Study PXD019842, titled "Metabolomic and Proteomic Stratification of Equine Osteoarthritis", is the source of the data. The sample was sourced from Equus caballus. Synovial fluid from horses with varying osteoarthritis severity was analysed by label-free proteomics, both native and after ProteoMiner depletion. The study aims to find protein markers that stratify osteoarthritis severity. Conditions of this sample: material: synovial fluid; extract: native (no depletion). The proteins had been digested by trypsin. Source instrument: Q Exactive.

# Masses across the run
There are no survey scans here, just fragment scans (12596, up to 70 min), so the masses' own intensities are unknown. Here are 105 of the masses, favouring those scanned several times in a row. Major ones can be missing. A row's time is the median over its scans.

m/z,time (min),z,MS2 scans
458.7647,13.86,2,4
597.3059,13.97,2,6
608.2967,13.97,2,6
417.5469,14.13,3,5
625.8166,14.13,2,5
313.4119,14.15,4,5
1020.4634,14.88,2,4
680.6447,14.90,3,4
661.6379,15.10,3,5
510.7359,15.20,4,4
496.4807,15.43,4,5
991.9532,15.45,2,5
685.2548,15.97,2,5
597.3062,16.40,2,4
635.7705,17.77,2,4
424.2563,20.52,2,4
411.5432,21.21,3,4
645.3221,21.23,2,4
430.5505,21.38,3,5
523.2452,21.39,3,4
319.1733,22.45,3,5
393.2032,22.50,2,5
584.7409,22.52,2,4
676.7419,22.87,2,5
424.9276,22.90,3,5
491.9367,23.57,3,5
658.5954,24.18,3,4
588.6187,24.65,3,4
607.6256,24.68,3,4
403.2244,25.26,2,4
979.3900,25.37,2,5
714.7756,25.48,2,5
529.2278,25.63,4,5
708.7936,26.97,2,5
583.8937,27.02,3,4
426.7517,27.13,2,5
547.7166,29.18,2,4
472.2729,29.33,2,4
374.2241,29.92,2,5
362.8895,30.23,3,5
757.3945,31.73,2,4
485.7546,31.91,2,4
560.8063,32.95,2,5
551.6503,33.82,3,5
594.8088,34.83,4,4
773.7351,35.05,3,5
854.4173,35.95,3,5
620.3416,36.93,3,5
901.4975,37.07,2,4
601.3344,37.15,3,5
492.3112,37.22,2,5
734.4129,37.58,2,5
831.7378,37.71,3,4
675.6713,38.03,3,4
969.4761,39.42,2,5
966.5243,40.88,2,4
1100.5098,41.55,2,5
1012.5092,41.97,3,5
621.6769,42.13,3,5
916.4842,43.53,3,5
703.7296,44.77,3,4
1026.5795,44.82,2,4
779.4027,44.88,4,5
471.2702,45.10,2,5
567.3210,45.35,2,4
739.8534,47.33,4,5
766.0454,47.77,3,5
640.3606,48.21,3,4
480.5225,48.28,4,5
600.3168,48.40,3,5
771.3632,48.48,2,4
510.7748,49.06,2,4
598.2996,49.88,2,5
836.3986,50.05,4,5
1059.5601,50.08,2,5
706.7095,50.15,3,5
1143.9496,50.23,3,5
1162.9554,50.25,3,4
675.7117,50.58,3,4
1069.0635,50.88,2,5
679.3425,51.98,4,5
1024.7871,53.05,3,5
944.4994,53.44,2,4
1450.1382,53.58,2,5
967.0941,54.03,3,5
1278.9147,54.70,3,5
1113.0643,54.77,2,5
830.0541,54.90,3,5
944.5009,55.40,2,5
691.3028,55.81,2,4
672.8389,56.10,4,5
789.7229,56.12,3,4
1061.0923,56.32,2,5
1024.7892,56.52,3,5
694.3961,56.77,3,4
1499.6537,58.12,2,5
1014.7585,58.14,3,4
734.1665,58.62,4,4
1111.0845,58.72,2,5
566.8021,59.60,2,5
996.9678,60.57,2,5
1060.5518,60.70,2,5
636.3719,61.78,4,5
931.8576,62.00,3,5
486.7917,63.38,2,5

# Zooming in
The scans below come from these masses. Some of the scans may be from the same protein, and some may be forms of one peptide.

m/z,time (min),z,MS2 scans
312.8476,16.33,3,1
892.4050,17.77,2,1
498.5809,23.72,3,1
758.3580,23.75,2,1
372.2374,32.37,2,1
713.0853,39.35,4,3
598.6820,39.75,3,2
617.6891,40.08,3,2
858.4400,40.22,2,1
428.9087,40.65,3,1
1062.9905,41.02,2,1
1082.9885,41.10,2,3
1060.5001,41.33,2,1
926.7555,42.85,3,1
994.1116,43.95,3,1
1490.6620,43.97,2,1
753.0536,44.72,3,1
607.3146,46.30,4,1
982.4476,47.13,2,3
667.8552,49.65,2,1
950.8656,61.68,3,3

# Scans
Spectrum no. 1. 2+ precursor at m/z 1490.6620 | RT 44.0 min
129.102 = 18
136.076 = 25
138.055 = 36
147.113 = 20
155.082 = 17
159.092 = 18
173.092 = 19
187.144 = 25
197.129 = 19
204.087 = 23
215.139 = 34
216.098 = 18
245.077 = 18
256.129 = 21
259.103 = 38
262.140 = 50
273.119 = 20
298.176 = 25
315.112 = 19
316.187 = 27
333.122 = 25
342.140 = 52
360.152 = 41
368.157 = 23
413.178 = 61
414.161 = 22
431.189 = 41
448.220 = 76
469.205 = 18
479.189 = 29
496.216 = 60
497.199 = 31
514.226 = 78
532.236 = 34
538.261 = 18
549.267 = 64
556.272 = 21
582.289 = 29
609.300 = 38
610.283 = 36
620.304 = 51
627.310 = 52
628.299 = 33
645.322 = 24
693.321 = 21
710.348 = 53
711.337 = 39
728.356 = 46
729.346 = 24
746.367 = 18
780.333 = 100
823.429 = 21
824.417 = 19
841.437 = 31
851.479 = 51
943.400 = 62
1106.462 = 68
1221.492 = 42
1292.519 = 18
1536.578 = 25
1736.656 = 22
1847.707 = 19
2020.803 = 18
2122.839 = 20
Candidate peptides:
  SGNTATLTITGVQAEDEADYYC[Carbamidomethyl]ATWDK	high
Peak labels:
| m/z | ion |
|---|---|
| 129.102 | y1-H2O |
| 136.076 | immonium Y |
| 147.113 | y1 |
| 155.082 | int(TA-H2O) |
| 159.092 | immonium W |
| 173.092 | int(TA) |
| 187.144 | int(TL-CO) |
| 197.129 | int(TL-H2O) |
| 215.139 | int(TL) |
| 216.098 | int(NT) |
| 245.077 | int(ED) |
| 259.103 | b3 |
| 262.140 | y2 |
| 273.119 | int(GNT) |
| 298.176 | int(TLT-H2O) |
| 315.112 | int(C[Carbamidomethyl]AT-H2O) |
| 316.187 | int(TLT) |
| 333.122 | int(C[Carbamidomethyl]AT) |
| 342.140 | b4-H2O |
| 360.152 | b4 |
| 413.178 | b5-H2O |
| 414.161 | b5-NH3 |
| 431.189 | b5 |
| 448.220 | y3 |
| 514.226 | b6-H2O |
| 532.236 | b6 |
| 549.267 | y4 |
| 620.304 | y5 |
| 627.310 | b7-H2O |
| 628.299 | b7-NH3 |
| 645.322 | b7 |
| 728.356 | b8-H2O |
| 729.346 | b8-NH3 |
| 746.367 | b8 |
| 780.333 | y6 |
| 841.437 | b9-H2O |
| 943.400 | y7 |
| 1106.462 | y8 |
| 1221.492 | y9 |
| 1292.519 | y10 |
| 1847.707 | y15-NH3 |
| 2020.803 | y17 |

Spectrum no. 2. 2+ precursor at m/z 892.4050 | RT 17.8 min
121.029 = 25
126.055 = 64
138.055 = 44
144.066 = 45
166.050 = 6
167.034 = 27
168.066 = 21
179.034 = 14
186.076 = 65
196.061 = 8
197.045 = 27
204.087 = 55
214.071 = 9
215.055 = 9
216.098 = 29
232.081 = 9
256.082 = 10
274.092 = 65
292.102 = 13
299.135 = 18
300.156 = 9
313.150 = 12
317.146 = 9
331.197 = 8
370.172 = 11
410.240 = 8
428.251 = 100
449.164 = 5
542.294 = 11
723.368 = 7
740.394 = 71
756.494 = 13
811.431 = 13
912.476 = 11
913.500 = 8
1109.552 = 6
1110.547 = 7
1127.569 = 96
Candidate peptides:
  TNTAPTNPPSK, carrying O-linked sugar of composition HexNAc1Hex1NeuAc1 (+656.228 Da) at an undetermined site	fairly high
Peak labels:
| m/z | ion |
|---|---|
| 138.055 | HexNAc fragment |
| 144.066 | HexNAc fragment |
| 168.066 | HexNAc-2H2O |
| 186.076 | HexNAc-H2O |
| 204.087 | HexNAc |
| 216.098 | b2 |
| 274.092 | NeuAc-H2O |
| 292.102 | NeuAc |
| 299.135 | b3-H2O |
| 313.150 | int(PTN) |
| 317.146 | b3 |
| 331.197 | y3 |
| 370.172 | b4-H2O |
| 410.240 | y4-H2O |
| 428.251 | y4 |
| 542.294 | y5 |
| 723.368 | y7-NH3 |
| 740.394 | y7 |
| 811.431 | y8 |
| 912.476 | y9 |
| 1127.569 | Y0 |

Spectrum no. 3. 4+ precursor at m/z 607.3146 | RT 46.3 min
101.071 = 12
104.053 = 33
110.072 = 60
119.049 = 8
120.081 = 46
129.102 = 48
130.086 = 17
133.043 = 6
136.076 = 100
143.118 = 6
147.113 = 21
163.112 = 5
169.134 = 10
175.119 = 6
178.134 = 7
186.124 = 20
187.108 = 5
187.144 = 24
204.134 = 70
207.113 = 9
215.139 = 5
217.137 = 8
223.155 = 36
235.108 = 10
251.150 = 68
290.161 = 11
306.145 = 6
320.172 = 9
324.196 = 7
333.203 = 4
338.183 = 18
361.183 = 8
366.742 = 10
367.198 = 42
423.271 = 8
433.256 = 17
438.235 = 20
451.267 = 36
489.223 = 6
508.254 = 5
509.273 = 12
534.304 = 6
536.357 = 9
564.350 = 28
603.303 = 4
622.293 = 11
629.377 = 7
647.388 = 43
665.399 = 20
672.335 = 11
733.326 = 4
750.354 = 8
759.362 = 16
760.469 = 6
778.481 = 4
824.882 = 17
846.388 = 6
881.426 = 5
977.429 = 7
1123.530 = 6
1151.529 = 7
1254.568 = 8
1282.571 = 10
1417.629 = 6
Candidate peptides:
  HLSLLTIMSNRLC[Carbamidomethyl]SQYAAYGK	high
Peak labels:
| m/z | ion |
|---|---|
| 101.071 | immonium Q |
| 104.053 | immonium M |
| 110.072 | immonium H |
| 129.102 | y1-H2O |
| 130.086 | y1-NH3 |
| 133.043 | immonium C(cam) |
| 136.076 | immonium Y |
| 147.113 | y1 |
| 186.124 | y2-H2O |
| 187.108 | y2-NH3 |
| 187.144 | int(LT-CO) |
| 204.134 | y2 |
| 207.113 | int(YA-CO) |
| 215.139 | int(LT) |
| 223.155 | a2 |
| 235.108 | int(YA) |
| 251.150 | b2 |
| 306.145 | int(YAA) |
| 320.172 | b3-H2O |
| 324.196 | b6-H2O^2+ |
| 333.203 | b6^2+ |
| 338.183 | b3 |
| 367.198 | y3 |
| 423.271 | a4 |
| 433.256 | b4-H2O |
| 438.235 | y4 |
| 451.267 | b4 |
| 489.223 | int(MSNR) |
| 509.273 | y5 |
| 536.357 | a5 |
| 564.350 | b5 |
| 647.388 | b6-H2O |
| 665.399 | b6 |
| 672.335 | y6 |
| 750.354 | y13-H2O^2+ |
| 759.362 | y13^2+ |
| 760.469 | b7-H2O |
| 778.481 | b7 |
| 824.882 | y14^2+ |
| 881.426 | y15^2+ |

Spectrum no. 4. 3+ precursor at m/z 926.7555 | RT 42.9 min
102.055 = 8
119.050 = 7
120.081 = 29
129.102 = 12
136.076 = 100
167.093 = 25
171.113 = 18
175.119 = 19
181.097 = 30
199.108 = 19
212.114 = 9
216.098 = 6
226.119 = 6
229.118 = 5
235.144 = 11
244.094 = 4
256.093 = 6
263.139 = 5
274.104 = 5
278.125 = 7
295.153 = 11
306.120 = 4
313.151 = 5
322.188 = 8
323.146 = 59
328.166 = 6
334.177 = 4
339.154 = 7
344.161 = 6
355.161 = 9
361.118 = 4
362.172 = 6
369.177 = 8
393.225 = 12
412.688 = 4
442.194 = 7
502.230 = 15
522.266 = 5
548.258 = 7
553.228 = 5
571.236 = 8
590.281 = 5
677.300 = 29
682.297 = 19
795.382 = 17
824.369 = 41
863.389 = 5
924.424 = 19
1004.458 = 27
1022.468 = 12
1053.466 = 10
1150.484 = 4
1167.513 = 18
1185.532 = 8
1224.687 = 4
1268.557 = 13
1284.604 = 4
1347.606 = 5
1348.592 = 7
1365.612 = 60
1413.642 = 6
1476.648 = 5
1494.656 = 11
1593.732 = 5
Candidate peptides:
  [Carbamidomethyl]-HQPQEFPTYVEPTNEEIC[Carbamidomethyl]EAFR	very low
  H[Carbamidomethyl]QPQEFPTYVEPTNEEIC[Carbamidomethyl]EAFR	very low
Too few site-determining ions to place the modification firmly.
Peak labels for the leading candidate:
| m/z | ion |
|---|---|
| 102.055 | immonium E |
| 120.081 | immonium F |
| 136.076 | immonium Y |
| 167.093 | a1 |
| 171.113 | int(PT-CO) |
| 175.119 | y1 |
| 181.097 | int(PT-H2O) |
| 199.108 | int(PT) |
| 216.098 | int(TN) |
| 226.119 | int(QP) |
| 229.118 | int(VE) |
| 235.144 | int(YV-CO) |
| 244.094 | int(NE) |
| 263.139 | int(YV) |
| 295.153 | a2 |
| 306.120 | b2-NH3 |
| 313.151 | int(PTN) |
| 322.188 | y2 |
| 323.146 | b2 |
| 339.154 | b5^2+ |
| 344.161 | int(PTY-H2O) |
| 355.161 | int(PQE) |
| 361.118 | int(C[Carbamidomethyl]EA) |
| 362.172 | int(PTY) |
| 393.225 | y3 |
| 412.688 | b6^2+ |
| 442.194 | int(EPTN) |
| 502.230 | int(PQEF) |
| 522.266 | y4 |
| 548.258 | b4 |
| 571.236 | int(PTNEE) |
| 590.281 | int(PTYVE) |
| 677.300 | b5 |
| 682.297 | y5 |
| 795.382 | y6 |
| 824.369 | b6 |
| 863.389 | b14^2+ |
| 924.424 | y7 |
| 1004.458 | b8-H2O |
| 1022.468 | b8 |
| 1053.466 | y8 |
| 1150.484 | y9-NH3 |
| 1167.513 | y9 |
| 1185.532 | b9 |
| 1268.557 | y10 |
| 1284.604 | b10 |
| 1347.606 | y11-H2O |
| 1348.592 | y11-NH3 |
| 1365.612 | y11 |
| 1413.642 | b11 |
| 1476.648 | y12-H2O |
| 1494.656 | y12 |
| 1593.732 | y13 |

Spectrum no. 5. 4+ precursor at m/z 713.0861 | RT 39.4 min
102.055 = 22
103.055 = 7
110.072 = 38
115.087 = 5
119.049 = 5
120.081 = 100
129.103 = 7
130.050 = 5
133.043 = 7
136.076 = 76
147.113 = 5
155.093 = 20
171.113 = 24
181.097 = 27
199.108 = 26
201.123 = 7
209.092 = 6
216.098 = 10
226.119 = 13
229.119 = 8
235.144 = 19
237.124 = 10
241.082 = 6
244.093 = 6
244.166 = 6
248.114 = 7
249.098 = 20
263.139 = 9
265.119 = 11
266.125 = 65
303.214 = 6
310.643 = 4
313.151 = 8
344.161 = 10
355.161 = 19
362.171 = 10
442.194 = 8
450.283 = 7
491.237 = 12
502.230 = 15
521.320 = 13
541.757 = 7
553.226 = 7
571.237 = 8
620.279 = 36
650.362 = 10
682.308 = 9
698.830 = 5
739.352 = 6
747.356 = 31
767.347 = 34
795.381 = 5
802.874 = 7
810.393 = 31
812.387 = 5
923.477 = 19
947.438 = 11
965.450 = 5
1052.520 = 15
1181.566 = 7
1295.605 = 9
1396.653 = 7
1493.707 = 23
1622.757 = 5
Candidate peptides:
  HQPQEFPTYVEPTNEEIC[Carbamidomethyl]EAFRK	high
Peak labels:
| m/z | ion |
|---|---|
| 102.055 | immonium E |
| 110.072 | immonium H |
| 120.081 | immonium F |
| 129.103 | y1-H2O |
| 133.043 | immonium C(cam) |
| 136.076 | immonium Y |
| 147.113 | y1 |
| 171.113 | int(PT-CO) |
| 181.097 | int(PT-H2O) |
| 199.108 | int(PT) |
| 201.123 | int(VE-CO) |
| 216.098 | int(TN) |
| 226.119 | int(QP) |
| 229.119 | int(VE) |
| 235.144 | int(YV-CO) |
| 237.124 | int(TY-CO) |
| 244.093 | int(NE) |
| 248.114 | b2-H2O |
| 249.098 | b2-NH3 |
| 263.139 | int(YV) |
| 265.119 | int(TY) |
| 266.125 | b2 |
| 303.214 | y2 |
| 310.643 | b5^2+ |
| 313.151 | int(PTN) |
| 344.161 | int(PTY-H2O) |
| 355.161 | int(PQE) |
| 362.171 | int(PTY) |
| 442.194 | int(EPTN) |
| 450.283 | y3 |
| 491.237 | b4 |
| 502.230 | int(PQEF) |
| 521.320 | y4 |
| 571.237 | int(PTNEE) |
| 620.279 | b5 |
| 650.362 | y5 |
| 698.830 | y11^2+ |
| 739.352 | a6 |
| 747.356 | y12^2+ |
| 767.347 | b6 |
| 802.874 | y13-H2O^2+ |
| 810.393 | y6 |
| 923.477 | y7 |
| 947.438 | b8-H2O |
| 965.450 | b8 |
| 1052.520 | y8 |
| 1181.566 | y9 |
| 1295.605 | y10 |
| 1396.653 | y11 |
| 1493.707 | y12 |
| 1622.757 | y13 |

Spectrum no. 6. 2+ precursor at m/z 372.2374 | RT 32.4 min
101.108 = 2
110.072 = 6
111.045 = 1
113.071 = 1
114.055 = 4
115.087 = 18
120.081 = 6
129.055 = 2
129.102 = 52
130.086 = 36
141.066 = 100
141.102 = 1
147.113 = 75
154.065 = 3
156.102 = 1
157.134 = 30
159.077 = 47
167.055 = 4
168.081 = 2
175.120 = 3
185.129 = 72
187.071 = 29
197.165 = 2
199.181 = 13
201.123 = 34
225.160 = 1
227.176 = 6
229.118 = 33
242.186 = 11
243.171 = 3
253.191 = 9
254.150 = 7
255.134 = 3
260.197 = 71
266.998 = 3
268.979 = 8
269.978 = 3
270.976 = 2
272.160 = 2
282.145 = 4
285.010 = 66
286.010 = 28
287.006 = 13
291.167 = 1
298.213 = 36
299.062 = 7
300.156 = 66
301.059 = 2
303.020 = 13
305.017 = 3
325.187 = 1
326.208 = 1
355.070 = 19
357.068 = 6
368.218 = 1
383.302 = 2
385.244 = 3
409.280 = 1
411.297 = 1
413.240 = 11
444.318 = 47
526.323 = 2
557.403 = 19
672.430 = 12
Candidate peptides:
  GLEIAIK	low
  ADIALLK	very low
Different peptides fit this precursor.
Peak labels for the leading candidate:
| m/z | ion |
|---|---|
| 101.108 | immonium K |
| 129.102 | y1-H2O |
| 130.086 | y1-NH3 |
| 147.113 | y1 |
| 242.186 | y2-H2O |
| 243.171 | y2-NH3 |
| 260.197 | y2 |
| 272.160 | a3 |
| 282.145 | b3-H2O |
| 298.213 | int(IAI) |
| 300.156 | b3 |
| 385.244 | a4 |
| 413.240 | b4 |
| 444.318 | y4 |

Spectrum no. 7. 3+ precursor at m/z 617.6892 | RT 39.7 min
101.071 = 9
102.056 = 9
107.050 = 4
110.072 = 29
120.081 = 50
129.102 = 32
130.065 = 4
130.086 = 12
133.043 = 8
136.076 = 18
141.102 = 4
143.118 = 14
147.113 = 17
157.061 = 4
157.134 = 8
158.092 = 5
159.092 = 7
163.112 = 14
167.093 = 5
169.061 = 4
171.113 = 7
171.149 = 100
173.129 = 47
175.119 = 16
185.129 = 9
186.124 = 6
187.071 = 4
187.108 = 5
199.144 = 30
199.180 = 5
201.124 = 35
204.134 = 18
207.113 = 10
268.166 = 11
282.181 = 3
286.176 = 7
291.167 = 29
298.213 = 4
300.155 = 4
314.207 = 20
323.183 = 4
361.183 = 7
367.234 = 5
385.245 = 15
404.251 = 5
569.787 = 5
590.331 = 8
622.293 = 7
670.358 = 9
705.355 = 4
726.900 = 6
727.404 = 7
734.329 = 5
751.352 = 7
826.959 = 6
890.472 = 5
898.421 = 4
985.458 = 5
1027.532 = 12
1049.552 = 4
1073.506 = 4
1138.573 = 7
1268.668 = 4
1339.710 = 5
Candidate peptides:
  VVSILAIQHK[Carbamidomethyl]DWLSGK	medium
  VVSILAIQH[Carbamidomethyl]KDWLSGK	very low
Too few site-determining ions to place the modification firmly.
Peak labels for the leading candidate:
| m/z | ion |
|---|---|
| 101.071 | immonium Q |
| 110.072 | immonium H |
| 129.102 | y1-H2O |
| 130.086 | y1-NH3 |
| 147.113 | y1 |
| 157.134 | int(LA-CO) |
| 159.092 | immonium W |
| 171.149 | a2 |
| 173.129 | int(SI-CO) |
| 185.129 | int(LA) |
| 186.124 | y2-H2O |
| 187.108 | y2-NH3 |
| 199.144 | b2 |
| 201.124 | int(SI) |
| 204.134 | y2 |
| 268.166 | b3-H2O |
| 286.176 | b3 |
| 291.167 | y3 |
| 298.213 | int(ILA) |
| 314.207 | int(SIL) |
| 323.183 | int(HK[Carbamidomethyl]) |
| 385.245 | int(SILA) |
| 404.251 | y4 |
| 569.787 | y9-NH3^2+ |
| 590.331 | y5 |
| 670.358 | y11^2+ |
| 705.355 | y6 |
| 726.900 | y12^2+ |
| 727.404 | y12^2+ M+1 |
| 826.959 | y14^2+ |
| 890.472 | y7 |
| 1027.532 | y8 |
| 1138.573 | y9-NH3 |
| 1268.668 | y10 |
| 1339.710 | y11 |

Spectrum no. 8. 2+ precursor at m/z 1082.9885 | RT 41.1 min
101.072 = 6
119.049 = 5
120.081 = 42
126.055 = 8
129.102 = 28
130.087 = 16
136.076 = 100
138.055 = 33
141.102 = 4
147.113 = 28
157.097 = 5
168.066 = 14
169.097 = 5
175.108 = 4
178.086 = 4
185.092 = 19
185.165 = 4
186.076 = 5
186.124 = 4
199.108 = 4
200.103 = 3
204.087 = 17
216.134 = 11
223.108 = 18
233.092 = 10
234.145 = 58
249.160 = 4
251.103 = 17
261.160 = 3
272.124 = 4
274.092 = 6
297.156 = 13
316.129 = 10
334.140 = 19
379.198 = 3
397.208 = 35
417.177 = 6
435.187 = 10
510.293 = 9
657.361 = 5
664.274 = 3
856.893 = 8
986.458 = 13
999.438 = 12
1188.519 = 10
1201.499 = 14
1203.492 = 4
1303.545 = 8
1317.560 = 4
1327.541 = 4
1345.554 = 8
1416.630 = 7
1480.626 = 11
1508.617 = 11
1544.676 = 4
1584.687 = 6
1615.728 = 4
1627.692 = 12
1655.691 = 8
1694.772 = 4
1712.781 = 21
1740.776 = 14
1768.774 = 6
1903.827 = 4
Candidate peptides:
  YSTTPAQLDSDGSYFLYSK plus a sodium ion in place of a proton (+21.982 Da), site not determined	fairly high
Peak labels:
| m/z | ion |
|---|---|
| 101.072 | immonium Q |
| 120.081 | immonium F |
| 129.102 | y1-H2O |
| 130.087 | y1-NH3 |
| 136.076 | immonium Y |
| 141.102 | int(PA-CO) |
| 147.113 | y1 |
| 169.097 | int(PA) |
| 199.108 | int(TP) |
| 200.103 | int(AQ) |
| 216.134 | y2-H2O |
| 223.108 | a2 |
| 233.092 | b2-H2O |
| 234.145 | y2 |
| 251.103 | b2 |
| 261.160 | int(FL) |
| 297.156 | int(PAQ) |
| 334.140 | b3-H2O |
| 379.198 | y3-H2O |
| 397.208 | y3 |
| 435.187 | b4-H2O |
| 510.293 | y4 |
| 657.361 | y5 |
| 856.893 | y15^2+ |
| 1188.519 | y10 |
| 1201.499 | b11 |
| 1303.545 | y11 |
| 1317.560 | a13 |
| 1327.541 | b13-H2O |
| 1345.554 | b13 |
| 1416.630 | y12 |
| 1480.626 | a14 |
| 1508.617 | b14 |
| 1544.676 | y13 |
| 1615.728 | y14 |
| 1627.692 | a15 |
| 1655.691 | b15 |
| 1694.772 | y15-H2O |
| 1712.781 | y15 |
| 1740.776 | a16 |
| 1768.774 | b16 |

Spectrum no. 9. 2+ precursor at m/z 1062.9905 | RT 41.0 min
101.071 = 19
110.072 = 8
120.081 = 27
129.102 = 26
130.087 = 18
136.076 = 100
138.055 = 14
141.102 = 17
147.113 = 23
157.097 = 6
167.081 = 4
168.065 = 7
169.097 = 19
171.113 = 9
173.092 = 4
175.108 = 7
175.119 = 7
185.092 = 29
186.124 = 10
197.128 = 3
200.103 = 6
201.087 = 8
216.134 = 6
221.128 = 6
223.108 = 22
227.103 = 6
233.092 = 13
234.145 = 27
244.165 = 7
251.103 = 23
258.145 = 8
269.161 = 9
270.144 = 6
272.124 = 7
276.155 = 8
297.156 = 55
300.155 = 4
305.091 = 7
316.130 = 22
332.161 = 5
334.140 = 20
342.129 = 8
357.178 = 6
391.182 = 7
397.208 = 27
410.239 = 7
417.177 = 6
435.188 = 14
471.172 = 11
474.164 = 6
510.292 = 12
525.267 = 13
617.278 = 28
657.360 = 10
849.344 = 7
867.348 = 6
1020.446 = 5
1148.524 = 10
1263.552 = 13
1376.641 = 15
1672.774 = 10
Candidate peptides:
  YSTTPAQLDSD[Dehydrated]GSYFLYSK	very low
  YSTTPAQLDS[Dehydrated]DGSYFLYSK	very low
  YSTTPAQLDSDGS[Dehydrated]YFLYSK	very low
Too few site-determining ions to place the modification firmly.
Peak labels for the leading candidate:
| m/z | ion |
|---|---|
| 101.071 | immonium Q |
| 120.081 | immonium F |
| 129.102 | y1-H2O |
| 130.087 | y1-NH3 |
| 136.076 | immonium Y |
| 141.102 | int(PA-CO) |
| 147.113 | y1 |
| 169.097 | int(PA) |
| 200.103 | int(AQ) |
| 216.134 | y2-H2O |
| 223.108 | a2 |
| 233.092 | b2-H2O |
| 234.145 | y2 |
| 251.103 | b2 |
| 270.144 | int(TPA) |
| 297.156 | int(PAQ) |
| 300.155 | int(TTP) |
| 334.140 | b3-H2O |
| 357.178 | int(QLD) |
| 397.208 | y3 |
| 410.239 | int(PAQL) |
| 435.188 | b4-H2O |
| 510.292 | y4 |
| 525.267 | int(PAQLD) |
| 657.360 | y5 |
| 1148.524 | y10 |
| 1263.552 | y11 |
| 1376.641 | y12 |
| 1672.774 | y15 |

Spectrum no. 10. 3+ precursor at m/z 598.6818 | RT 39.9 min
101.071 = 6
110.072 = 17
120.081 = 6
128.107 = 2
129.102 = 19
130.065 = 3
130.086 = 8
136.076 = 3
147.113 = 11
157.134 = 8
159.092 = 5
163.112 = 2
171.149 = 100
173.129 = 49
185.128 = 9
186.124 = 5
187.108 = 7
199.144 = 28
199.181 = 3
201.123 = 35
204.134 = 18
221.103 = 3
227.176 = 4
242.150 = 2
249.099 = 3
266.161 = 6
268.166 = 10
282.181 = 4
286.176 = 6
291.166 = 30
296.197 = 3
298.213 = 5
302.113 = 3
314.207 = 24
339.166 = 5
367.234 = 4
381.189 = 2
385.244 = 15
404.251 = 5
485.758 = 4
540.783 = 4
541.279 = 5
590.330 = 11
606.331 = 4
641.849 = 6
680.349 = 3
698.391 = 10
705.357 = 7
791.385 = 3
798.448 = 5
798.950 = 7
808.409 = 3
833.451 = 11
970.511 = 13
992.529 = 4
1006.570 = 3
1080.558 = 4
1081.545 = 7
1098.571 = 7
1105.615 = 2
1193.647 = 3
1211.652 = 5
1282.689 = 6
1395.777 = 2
Candidate peptides:
  VVSILAIQHKDWLSGK	high
Peak labels:
| m/z | ion |
|---|---|
| 101.071 | immonium Q |
| 110.072 | immonium H |
| 129.102 | y1-H2O |
| 130.086 | y1-NH3 |
| 147.113 | y1 |
| 157.134 | int(LA-CO) |
| 159.092 | immonium W |
| 171.149 | a2 |
| 173.129 | int(SI-CO) |
| 185.128 | int(LA) |
| 186.124 | y2-H2O |
| 187.108 | y2-NH3 |
| 199.144 | b2 |
| 199.181 | int(IL-CO) |
| 201.123 | int(SI) |
| 204.134 | y2 |
| 227.176 | int(IL) |
| 242.150 | int(IQ) |
| 266.161 | int(HK) |
| 268.166 | b3-H2O |
| 286.176 | b3 |
| 291.166 | y3 |
| 296.197 | int(SIL-H2O) |
| 298.213 | int(ILA) |
| 302.113 | int(DW) |
| 314.207 | int(SIL) |
| 381.189 | int(HKD) |
| 385.244 | int(SILA) |
| 404.251 | y4 |
| 485.758 | y8^2+ |
| 540.783 | y9-H2O^2+ |
| 541.279 | y9-NH3^2+ |
| 590.330 | y5 |
| 606.331 | y10^2+ |
| 641.849 | y11^2+ |
| 698.391 | y12^2+ |
| 705.357 | y6 |
| 798.448 | y14^2+ |
| 798.950 | y14^2+ M+1 |
| 833.451 | y7 |
| 970.511 | y8 |
| 1080.558 | y9-H2O |
| 1081.545 | y9-NH3 |
| 1098.571 | y9 |
| 1193.647 | y10-H2O |
| 1211.652 | y10 |
| 1282.689 | y11 |
| 1395.777 | y12 |

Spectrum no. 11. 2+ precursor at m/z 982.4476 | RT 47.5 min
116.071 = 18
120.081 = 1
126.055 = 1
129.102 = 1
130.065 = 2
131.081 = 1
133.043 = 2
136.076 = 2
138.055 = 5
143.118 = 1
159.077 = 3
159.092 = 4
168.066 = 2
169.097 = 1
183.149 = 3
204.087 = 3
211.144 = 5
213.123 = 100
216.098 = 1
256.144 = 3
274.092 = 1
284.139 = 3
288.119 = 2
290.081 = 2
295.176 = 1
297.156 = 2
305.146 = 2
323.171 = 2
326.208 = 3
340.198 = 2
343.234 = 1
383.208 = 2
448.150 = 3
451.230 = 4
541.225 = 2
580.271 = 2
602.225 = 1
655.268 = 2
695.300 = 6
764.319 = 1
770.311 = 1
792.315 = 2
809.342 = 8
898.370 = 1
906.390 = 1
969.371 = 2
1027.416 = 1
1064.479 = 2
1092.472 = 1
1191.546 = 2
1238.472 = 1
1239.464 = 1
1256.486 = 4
Candidate peptides:
  SAEC[Carbamidomethyl]PGPAQEDNPWVLPP	high
Peak labels:
| m/z | ion |
|---|---|
| 116.071 | y1 |
| 131.081 | a2 |
| 133.043 | immonium C(cam) |
| 159.077 | b2 |
| 159.092 | immonium W |
| 169.097 | int(PA) |
| 183.149 | int(LP-CO) |
| 211.144 | int(LP) |
| 213.123 | y2 |
| 256.144 | int(PW-CO) |
| 284.139 | int(PW) |
| 288.119 | b3 |
| 290.081 | int(EC[Carbamidomethyl]) |
| 297.156 | int(PAQ) |
| 323.171 | int(PGPA) |
| 326.208 | y3 |
| 383.208 | int(PWV) |
| 448.150 | b4 |
| 451.230 | int(PGPAQ) |
| 541.225 | int(PAQED) |
| 580.271 | int(PGPAQE) |
| 602.225 | b6 |
| 655.268 | int(PAQEDN) |
| 770.311 | b8 |
| 898.370 | b9 |
| 1027.416 | b10 |
| 1238.472 | b12-H2O |
| 1239.464 | b12-NH3 |
| 1256.486 | b12 |

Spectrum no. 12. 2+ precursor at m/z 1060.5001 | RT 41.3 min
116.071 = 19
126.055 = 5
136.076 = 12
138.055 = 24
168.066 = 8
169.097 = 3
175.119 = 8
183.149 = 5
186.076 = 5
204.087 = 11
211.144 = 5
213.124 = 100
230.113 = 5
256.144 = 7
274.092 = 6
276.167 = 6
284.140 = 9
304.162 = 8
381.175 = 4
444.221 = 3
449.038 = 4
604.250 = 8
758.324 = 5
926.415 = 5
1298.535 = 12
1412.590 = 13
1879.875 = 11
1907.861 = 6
Relative to scan 11, the neutral mass is about 156.10 Da heavier. Recurring here: that scan's y1 and y2. Shifted by that mass: that scan's b3 to 444.221 (b4 here), b4 to 604.250 (b5 here), b6 to 758.324 (b7 here), b8 to 926.415 (b9 here), b12 to 1412.590 (b13 here).
Candidate peptides:
  RSAEC[Carbamidomethyl]PGPAQEDNPWVLPP	fairly high
Peak labels:
| m/z | ion |
|---|---|
| 116.071 | y1 |
| 169.097 | int(PA) |
| 183.149 | int(LP-CO) |
| 211.144 | int(LP) |
| 213.124 | y2 |
| 256.144 | int(PW-CO) |
| 284.140 | int(PW) |
| 444.221 | b4 |
| 604.250 | b5 |
| 758.324 | b7 |
| 926.415 | b9 |
| 1298.535 | b12 |
| 1412.590 | b13 |
| 1879.875 | a17 |
| 1907.861 | b17 |

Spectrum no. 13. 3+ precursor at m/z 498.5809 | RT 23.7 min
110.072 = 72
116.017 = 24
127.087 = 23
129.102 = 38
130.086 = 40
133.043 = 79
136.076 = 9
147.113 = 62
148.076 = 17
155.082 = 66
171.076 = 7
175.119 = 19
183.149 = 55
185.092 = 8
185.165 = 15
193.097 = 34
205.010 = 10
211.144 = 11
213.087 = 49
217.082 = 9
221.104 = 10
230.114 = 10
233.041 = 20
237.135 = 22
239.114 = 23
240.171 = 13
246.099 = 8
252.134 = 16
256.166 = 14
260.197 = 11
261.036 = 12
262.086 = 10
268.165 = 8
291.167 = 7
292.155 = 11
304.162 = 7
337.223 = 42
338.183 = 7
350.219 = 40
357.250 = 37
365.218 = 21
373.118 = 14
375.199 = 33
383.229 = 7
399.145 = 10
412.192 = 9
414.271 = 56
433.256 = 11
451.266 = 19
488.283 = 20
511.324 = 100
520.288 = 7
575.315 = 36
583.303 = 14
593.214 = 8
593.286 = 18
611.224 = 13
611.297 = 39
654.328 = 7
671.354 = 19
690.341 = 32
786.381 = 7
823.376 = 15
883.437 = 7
Candidate peptides:
  IVHTC[Carbamidomethyl]PDC[Carbamidomethyl]PGPIK	high
Peak labels:
| m/z | ion |
|---|---|
| 110.072 | immonium H |
| 127.087 | int(PG-CO) |
| 129.102 | y1-H2O |
| 130.086 | y1-NH3 |
| 133.043 | immonium C(cam) |
| 147.113 | y1 |
| 155.082 | int(PG) |
| 183.149 | int(PI-CO) |
| 185.092 | int(PD-CO) |
| 185.165 | a2 |
| 211.144 | int(PI) |
| 213.087 | int(PD) |
| 221.104 | int(HT-H2O) |
| 237.135 | int(VH) |
| 239.114 | int(HT) |
| 252.134 | int(PGP) |
| 256.166 | y5^2+ |
| 260.197 | y2 |
| 262.086 | int(TC[Carbamidomethyl]) |
| 268.165 | int(GPI) |
| 338.183 | int(VHT) |
| 350.219 | b3 |
| 357.250 | y3 |
| 365.218 | int(PGPI) |
| 373.118 | int(C[Carbamidomethyl]PD) |
| 399.145 | int(HTC[Carbamidomethyl]) |
| 412.192 | b7^2+ |
| 414.271 | y4 |
| 433.256 | b4-H2O |
| 451.266 | b4 |
| 511.324 | y5 |
| 583.303 | a5 |
| 593.286 | b5-H2O |
| 611.297 | b5 |
| 654.328 | y6-NH3 |
| 671.354 | y6 |
| 690.341 | b6-H2O |
| 786.381 | y7 |
| 823.376 | b7 |
| 883.437 | y8 |

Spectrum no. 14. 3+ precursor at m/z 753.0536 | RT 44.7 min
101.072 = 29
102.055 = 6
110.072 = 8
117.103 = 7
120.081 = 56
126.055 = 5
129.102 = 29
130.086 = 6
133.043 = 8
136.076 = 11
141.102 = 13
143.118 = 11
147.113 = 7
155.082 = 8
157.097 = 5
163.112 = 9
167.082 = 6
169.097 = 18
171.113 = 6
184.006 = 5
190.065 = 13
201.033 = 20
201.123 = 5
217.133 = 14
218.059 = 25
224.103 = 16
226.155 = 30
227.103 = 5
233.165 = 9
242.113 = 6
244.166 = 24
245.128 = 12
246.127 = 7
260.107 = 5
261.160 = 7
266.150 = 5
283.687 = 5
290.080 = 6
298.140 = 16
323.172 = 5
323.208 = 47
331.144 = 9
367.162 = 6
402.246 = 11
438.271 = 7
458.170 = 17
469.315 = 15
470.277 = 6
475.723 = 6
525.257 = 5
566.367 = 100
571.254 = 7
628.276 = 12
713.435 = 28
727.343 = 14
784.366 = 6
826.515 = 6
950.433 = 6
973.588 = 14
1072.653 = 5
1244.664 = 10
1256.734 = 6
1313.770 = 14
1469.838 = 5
Candidate peptides:
  GC[Carbamidomethyl]PAEC[Carbamidomethyl]LGVGPSVFIFPPKPK	high
Peak labels:
| m/z | ion |
|---|---|
| 102.055 | immonium E |
| 120.081 | immonium F |
| 129.102 | y1-H2O |
| 130.086 | y1-NH3 |
| 133.043 | immonium C(cam) |
| 147.113 | y1 |
| 190.065 | a2 |
| 218.059 | b2 |
| 224.103 | int(GPS-H2O) |
| 226.155 | y2-H2O |
| 242.113 | int(GPS) |
| 244.166 | y2 |
| 283.687 | y5^2+ |
| 298.140 | int(PAE) |
| 323.208 | int(PPK) |
| 331.144 | int(C[Carbamidomethyl]LG) |
| 458.170 | int(C[Carbamidomethyl]PAE) |
| 469.315 | y4 |
| 470.277 | int(FPPK) |
| 566.367 | y5 |
| 571.254 | int(PAEC[Carbamidomethyl]L) |
| 628.276 | int(PAEC[Carbamidomethyl]LG) |
| 713.435 | y6 |
| 826.515 | y7 |
| 973.588 | y8 |
| 1072.653 | y9 |
| 1256.734 | y11 |
| 1313.770 | y12 |

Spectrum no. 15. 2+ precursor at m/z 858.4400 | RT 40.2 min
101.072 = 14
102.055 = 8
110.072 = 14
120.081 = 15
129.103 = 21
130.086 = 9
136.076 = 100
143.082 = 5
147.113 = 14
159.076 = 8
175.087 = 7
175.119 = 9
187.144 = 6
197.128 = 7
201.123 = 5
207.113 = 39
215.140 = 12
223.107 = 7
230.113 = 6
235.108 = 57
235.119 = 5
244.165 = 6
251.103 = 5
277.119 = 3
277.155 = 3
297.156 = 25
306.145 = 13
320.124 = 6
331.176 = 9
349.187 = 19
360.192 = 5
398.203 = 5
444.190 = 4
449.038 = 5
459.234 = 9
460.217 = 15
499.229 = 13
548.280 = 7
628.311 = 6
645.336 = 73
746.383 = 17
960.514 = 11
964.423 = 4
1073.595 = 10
Candidate peptides:
  YAASSYLTLTPAQW[Oxidation]K	fairly high
Peak labels:
| m/z | ion |
|---|---|
| 101.072 | immonium Q |
| 129.103 | y1-H2O |
| 130.086 | y1-NH3 |
| 136.076 | immonium Y |
| 143.082 | int(AA) |
| 147.113 | y1 |
| 159.076 | int(AS) |
| 187.144 | int(LT-CO) |
| 197.128 | int(LT-H2O) |
| 207.113 | a2 |
| 215.140 | int(LT) |
| 223.107 | int(SY-CO) |
| 230.113 | int(AAS) |
| 235.108 | b2 |
| 251.103 | int(SY) |
| 277.155 | int(YL) |
| 297.156 | int(PAQ) |
| 306.145 | b3 |
| 331.176 | y2-H2O |
| 349.187 | y2 |
| 398.203 | int(TPAQ) |
| 459.234 | y3-H2O |
| 460.217 | y3-NH3 |
| 499.229 | int(PAQW[Oxidation]) |
| 548.280 | y4 |
| 628.311 | y5-NH3 |
| 645.336 | y5 |
| 746.383 | y6 |
| 960.514 | y8 |
| 1073.595 | y9 |

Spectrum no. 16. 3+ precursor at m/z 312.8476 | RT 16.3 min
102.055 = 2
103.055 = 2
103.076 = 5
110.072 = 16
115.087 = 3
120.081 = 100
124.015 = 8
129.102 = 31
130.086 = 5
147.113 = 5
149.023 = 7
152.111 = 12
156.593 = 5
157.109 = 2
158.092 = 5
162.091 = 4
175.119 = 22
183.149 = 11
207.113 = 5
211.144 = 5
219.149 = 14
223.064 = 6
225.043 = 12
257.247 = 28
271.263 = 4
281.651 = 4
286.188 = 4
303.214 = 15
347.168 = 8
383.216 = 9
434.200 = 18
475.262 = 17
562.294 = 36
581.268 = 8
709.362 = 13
Candidate peptides:
  KVFSGDRK	high
Peak labels:
| m/z | ion |
|---|---|
| 120.081 | immonium F |
| 129.102 | y1-H2O |
| 130.086 | y1-NH3 |
| 147.113 | y1 |
| 152.111 | y2^2+ |
| 211.144 | b2-NH3 |
| 281.651 | y5^2+ |
| 286.188 | y2-NH3 |
| 303.214 | y2 |
| 475.262 | y4 |
| 562.294 | y5 |
| 709.362 | y6 |

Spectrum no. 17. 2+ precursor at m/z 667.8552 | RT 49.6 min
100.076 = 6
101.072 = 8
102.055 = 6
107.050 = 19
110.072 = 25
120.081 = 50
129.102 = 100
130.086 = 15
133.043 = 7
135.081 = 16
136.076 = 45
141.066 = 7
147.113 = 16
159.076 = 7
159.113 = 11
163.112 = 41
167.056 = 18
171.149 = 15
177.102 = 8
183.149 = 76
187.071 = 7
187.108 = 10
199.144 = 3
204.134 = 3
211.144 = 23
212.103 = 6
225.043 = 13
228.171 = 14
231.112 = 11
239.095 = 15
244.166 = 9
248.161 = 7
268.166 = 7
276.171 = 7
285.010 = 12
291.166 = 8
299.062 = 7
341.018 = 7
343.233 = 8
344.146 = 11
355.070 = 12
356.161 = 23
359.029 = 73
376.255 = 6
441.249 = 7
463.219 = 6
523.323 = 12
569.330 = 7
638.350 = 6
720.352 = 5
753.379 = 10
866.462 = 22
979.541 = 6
Candidate peptides:
  [Gln->pyro-Glu]-QFPILDDFKTK	high
Peak labels:
| m/z | ion |
|---|---|
| 101.072 | immonium Q |
| 120.081 | immonium F |
| 129.102 | y1-H2O |
| 130.086 | y1-NH3 |
| 147.113 | y1 |
| 231.112 | a2 |
| 248.161 | y2 |
| 344.146 | int(LDD) |
| 356.161 | b3 |
| 376.255 | y3 |
| 523.323 | y4 |
| 638.350 | y5 |
| 753.379 | y6 |
| 866.462 | y7 |
| 979.541 | y8 |

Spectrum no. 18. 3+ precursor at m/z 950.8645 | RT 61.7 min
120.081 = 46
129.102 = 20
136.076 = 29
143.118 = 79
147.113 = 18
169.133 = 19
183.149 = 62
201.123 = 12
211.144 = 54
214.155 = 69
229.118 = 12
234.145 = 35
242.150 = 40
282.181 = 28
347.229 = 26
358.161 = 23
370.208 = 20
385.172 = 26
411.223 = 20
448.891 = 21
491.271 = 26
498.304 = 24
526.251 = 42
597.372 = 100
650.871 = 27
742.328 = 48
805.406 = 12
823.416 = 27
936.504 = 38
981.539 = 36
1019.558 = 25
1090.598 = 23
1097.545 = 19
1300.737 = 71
Candidate peptides:
  [Carbamidomethyl]-LAQKVPTADLEDVLPLAEDITTILSK	low
Peak labels:
| m/z | ion |
|---|---|
| 129.102 | y1-H2O |
| 143.118 | a1 |
| 147.113 | y1 |
| 183.149 | int(LP-CO) |
| 201.123 | int(LS) |
| 211.144 | int(LP) |
| 214.155 | a2 |
| 229.118 | int(DL) |
| 234.145 | y2 |
| 242.150 | b2 |
| 282.181 | int(PLA) |
| 347.229 | y3 |
| 358.161 | int(DLE) |
| 370.208 | b3 |
| 385.172 | int(PTAD) |
| 411.223 | int(PLAE) |
| 491.271 | b9^2+ |
| 498.304 | b4 |
| 526.251 | int(PLAED) |
| 597.372 | b5 |
| 650.871 | y12^2+ |
| 981.539 | b9 |
| 1019.558 | y9 |
| 1090.598 | y10 |
| 1300.737 | y12 |

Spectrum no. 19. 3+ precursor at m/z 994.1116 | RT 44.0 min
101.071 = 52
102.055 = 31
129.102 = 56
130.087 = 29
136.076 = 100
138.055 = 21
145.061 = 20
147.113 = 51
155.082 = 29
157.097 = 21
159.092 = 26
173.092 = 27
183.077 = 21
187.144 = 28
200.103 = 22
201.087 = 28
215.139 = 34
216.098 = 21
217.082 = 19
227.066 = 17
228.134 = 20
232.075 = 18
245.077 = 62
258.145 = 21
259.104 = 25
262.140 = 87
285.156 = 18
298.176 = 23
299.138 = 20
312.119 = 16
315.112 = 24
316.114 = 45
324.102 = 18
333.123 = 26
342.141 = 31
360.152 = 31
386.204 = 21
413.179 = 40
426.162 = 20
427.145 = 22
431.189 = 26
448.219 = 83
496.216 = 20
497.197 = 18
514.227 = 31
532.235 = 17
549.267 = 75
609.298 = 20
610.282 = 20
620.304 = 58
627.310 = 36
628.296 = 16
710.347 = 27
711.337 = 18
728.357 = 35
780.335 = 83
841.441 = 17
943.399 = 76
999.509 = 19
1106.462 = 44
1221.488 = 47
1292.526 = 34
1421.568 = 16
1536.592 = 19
The same neutral mass as scan 1, at another charge and at about the same time. Shared peaks include scan 1's y3, y4, y5, y6, y7, y8, y9 and y10.
Candidate peptides:
  SGNTATLTITGVQAEDEADYYC[Carbamidomethyl]ATWDK	high
Peak labels:
| m/z | ion |
|---|---|
| 101.071 | immonium Q |
| 102.055 | immonium E |
| 129.102 | y1-H2O |
| 130.087 | y1-NH3 |
| 136.076 | immonium Y |
| 145.061 | b2 |
| 147.113 | y1 |
| 155.082 | int(TA-H2O) |
| 157.097 | int(GV) |
| 159.092 | immonium W |
| 173.092 | int(TA) |
| 183.077 | int(AE-H2O) |
| 187.144 | int(TL-CO) |
| 200.103 | int(QA) |
| 201.087 | int(AE) |
| 215.139 | int(TL) |
| 216.098 | y3-NH3^2+ |
| 217.082 | int(ED-CO) |
| 227.066 | int(ED-H2O) |
| 228.134 | int(VQ) |
| 232.075 | int(C[Carbamidomethyl]A) |
| 245.077 | int(ED) |
| 258.145 | int(TGV) |
| 259.104 | b3 |
| 262.140 | y2 |
| 285.156 | int(GVQ) |
| 315.112 | int(C[Carbamidomethyl]AT-H2O) |
| 316.114 | int(AED) |
| 324.102 | int(YC[Carbamidomethyl]) |
| 333.123 | int(C[Carbamidomethyl]AT) |
| 342.141 | b4-H2O |
| 360.152 | b4 |
| 386.204 | int(TGVQ) |
| 413.179 | b5-H2O |
| 431.189 | b5 |
| 448.219 | y3 |
| 514.227 | b6-H2O |
| 532.235 | b6 |
| 549.267 | y4 |
| 620.304 | y5 |
| 627.310 | b7-H2O |
| 628.296 | b7-NH3 |
| 728.357 | b8-H2O |
| 780.335 | y6 |
| 841.441 | b9-H2O |
| 943.399 | y7 |
| 999.509 | b11-H2O |
| 1106.462 | y8 |
| 1221.488 | y9 |
| 1292.526 | y10 |
| 1421.568 | y11 |
| 1536.592 | y12 |

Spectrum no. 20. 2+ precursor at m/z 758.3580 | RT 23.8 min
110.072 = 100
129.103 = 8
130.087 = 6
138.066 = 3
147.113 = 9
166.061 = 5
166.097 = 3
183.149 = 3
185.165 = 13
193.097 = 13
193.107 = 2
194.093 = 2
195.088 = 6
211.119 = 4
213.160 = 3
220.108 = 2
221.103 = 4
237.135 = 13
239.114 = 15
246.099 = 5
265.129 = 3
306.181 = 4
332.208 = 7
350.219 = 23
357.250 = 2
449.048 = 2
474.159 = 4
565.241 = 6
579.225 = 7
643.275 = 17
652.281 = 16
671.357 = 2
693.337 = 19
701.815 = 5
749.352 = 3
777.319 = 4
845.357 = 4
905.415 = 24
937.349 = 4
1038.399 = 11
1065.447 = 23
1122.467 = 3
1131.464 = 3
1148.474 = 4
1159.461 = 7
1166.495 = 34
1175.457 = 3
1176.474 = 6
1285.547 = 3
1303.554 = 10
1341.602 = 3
Relative to scan 13, this peptide measures about 21.98 Da heavier. Recurring here: that scan's b3, y1, y3 and y6. Moved by the same mass: that scan's b7 to 845.357, y8 to 905.415.
Candidate peptides:
  IVHTC[Carbamidomethyl]PDC[Carbamidomethyl]PGPIK with a sodium ion in place of a proton (+21.982 Da) (unlocalised)	fairly high
Peak labels:
| m/z | ion |
|---|---|
| 110.072 | immonium H |
| 129.103 | y1-H2O |
| 130.087 | y1-NH3 |
| 147.113 | y1 |
| 185.165 | a2 |
| 211.119 | int(HT-CO) |
| 213.160 | b2 |
| 221.103 | int(HT-H2O) |
| 237.135 | int(VH) |
| 239.114 | int(HT) |
| 332.208 | b3-H2O |
| 350.219 | b3 |
| 357.250 | y3 |
| 643.275 | y11-H2O^2+ |
| 652.281 | y11^2+ |
| 671.357 | y6 |
| 701.815 | y12^2+ |
| 749.352 | precursor-H2O^2+ |
| 845.357 | b7 |
| 905.415 | y8 |
| 1065.447 | y9 |
| 1131.464 | a10 |
| 1148.474 | y10-H2O |
| 1159.461 | b10 |
| 1166.495 | y10 |
| 1285.547 | y11-H2O |
| 1303.554 | y11 |

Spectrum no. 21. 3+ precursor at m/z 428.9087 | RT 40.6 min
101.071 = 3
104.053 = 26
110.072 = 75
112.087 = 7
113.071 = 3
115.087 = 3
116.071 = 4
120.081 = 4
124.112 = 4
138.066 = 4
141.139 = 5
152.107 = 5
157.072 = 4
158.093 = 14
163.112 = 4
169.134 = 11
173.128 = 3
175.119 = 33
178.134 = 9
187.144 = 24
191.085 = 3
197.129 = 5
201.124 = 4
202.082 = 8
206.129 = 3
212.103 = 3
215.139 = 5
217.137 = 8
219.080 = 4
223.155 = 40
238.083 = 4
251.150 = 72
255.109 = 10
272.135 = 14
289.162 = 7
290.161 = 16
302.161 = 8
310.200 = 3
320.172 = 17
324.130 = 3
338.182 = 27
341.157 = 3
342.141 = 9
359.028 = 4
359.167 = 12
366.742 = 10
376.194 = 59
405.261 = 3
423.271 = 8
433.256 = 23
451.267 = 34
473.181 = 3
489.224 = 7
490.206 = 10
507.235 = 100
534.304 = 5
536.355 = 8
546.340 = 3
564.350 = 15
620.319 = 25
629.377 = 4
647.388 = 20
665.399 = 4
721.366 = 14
Relative to scan 3, the neutral mass is about 1141.53 Da lighter. Shared peaks include scan 3's b2, b3, b4, b5 and b6.
Candidate peptides:
  HLSLLTIMSNR	high
Peak labels:
| m/z | ion |
|---|---|
| 104.053 | immonium M |
| 110.072 | immonium H |
| 112.087 | immonium R-NH3 |
| 158.093 | y1-NH3 |
| 173.128 | int(LS-CO) |
| 175.119 | y1 |
| 187.144 | int(LT-CO) |
| 191.085 | int(MS-CO) |
| 197.129 | int(LT-H2O) |
| 201.124 | int(LS) |
| 202.082 | int(SN) |
| 215.139 | int(LT) |
| 219.080 | int(MS) |
| 223.155 | a2 |
| 251.150 | b2 |
| 272.135 | y2-NH3 |
| 289.162 | y2 |
| 320.172 | b3-H2O |
| 338.182 | b3 |
| 359.167 | y3-NH3 |
| 376.194 | y3 |
| 423.271 | a4 |
| 433.256 | b4-H2O |
| 451.267 | b4 |
| 489.224 | y4-H2O |
| 490.206 | y4-NH3 |
| 507.235 | y4 |
| 536.355 | a5 |
| 546.340 | b5-H2O |
| 564.350 | b5 |
| 620.319 | y5 |
| 647.388 | b6-H2O |
| 665.399 | b6 |
| 721.366 | y6 |

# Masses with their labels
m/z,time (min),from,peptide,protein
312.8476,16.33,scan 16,KVFSGDRK,Complement component C7 (A0A9L0TLN0)
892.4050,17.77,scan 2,"TNTAPTNPPSK, carrying O-linked sugar of composition HexNAc1Hex1NeuAc1 (+656.228 Da) at an undetermined site",FETUB
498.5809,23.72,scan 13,IVHTC[Carbamidomethyl]PDC[Carbamidomethyl]PGPIK,FETUB
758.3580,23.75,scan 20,IVHTC[Carbamidomethyl]PDC[Carbamidomethyl]PGPIK with a sodium ion in place of a proton (+21.982 Da) (unlocalised),FETUB
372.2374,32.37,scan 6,GLEIAIK (uncertain),-
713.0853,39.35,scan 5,HQPQEFPTYVEPTNEEIC[Carbamidomethyl]EAFRK,Vitamin D-binding protein (F6T0P6)
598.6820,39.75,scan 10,VVSILAIQHKDWLSGK,IGHM
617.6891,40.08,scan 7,VVSILAIQHK[Carbamidomethyl]DWLSGK (site uncertain),IGHM
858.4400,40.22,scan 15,YAASSYLTLTPAQW[Oxidation]K,IGL
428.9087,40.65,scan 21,HLSLLTIMSNR,Vitamin D-binding protein (F6T0P6)
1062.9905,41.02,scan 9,YSTTPAQLDSD[Dehydrated]GSYFLYSK (site uncertain),IGHM
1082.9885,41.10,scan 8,"YSTTPAQLDSDGSYFLYSK plus a sodium ion in place of a proton (+21.982 Da), site not determined",IGHM
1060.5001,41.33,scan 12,RSAEC[Carbamidomethyl]PGPAQEDNPWVLPP,FETUB
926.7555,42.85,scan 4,[Carbamidomethyl]-HQPQEFPTYVEPTNEEIC[Carbamidomethyl]EAFR (only a guess),"Vitamin D-binding protein (F6T0P6), if the peptide is right"
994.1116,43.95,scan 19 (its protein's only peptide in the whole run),SGNTATLTITGVQAEDEADYYC[Carbamidomethyl]ATWDK,IGL (rests on one peptide)
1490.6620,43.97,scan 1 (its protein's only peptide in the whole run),SGNTATLTITGVQAEDEADYYC[Carbamidomethyl]ATWDK,IGL (rests on one peptide)
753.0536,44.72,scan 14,GC[Carbamidomethyl]PAEC[Carbamidomethyl]LGVGPSVFIFPPKPK,IGHM
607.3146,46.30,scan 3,HLSLLTIMSNRLC[Carbamidomethyl]SQYAAYGK,Vitamin D-binding protein (F6T0P6)
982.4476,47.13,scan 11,SAEC[Carbamidomethyl]PGPAQEDNPWVLPP,FETUB
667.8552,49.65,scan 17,[Gln->pyro-Glu]-QFPILDDFKTK,SERPIND1
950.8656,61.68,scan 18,[Carbamidomethyl]-LAQKVPTADLEDVLPLAEDITTILSK (only a guess),"Vitamin D-binding protein (F6T0P6), if the peptide is right"

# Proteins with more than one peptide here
- Scans 2, 11, 12, 13 and 20: 4 peptides of Fetuin B (FETUB, F6RRV1). These scans cover residues 151-163, 273-283 and 353-371 of its 371 residues.
- Scans 3, 5 and 21: 3 peptides of Vitamin D-binding protein (GC, F6T0P6). These scans cover residues 142-164 and 222-242 of its 488 residues. Scans 4 and 18 may belong here too.
- Scans 7, 8, 9, 10 and 14: 3 peptides of Immunoglobulin heavy constant mu (IGHM, A0A5F5PLA4). These scans cover residues 235-255, 309-324 and 400-418 of its 525 residues.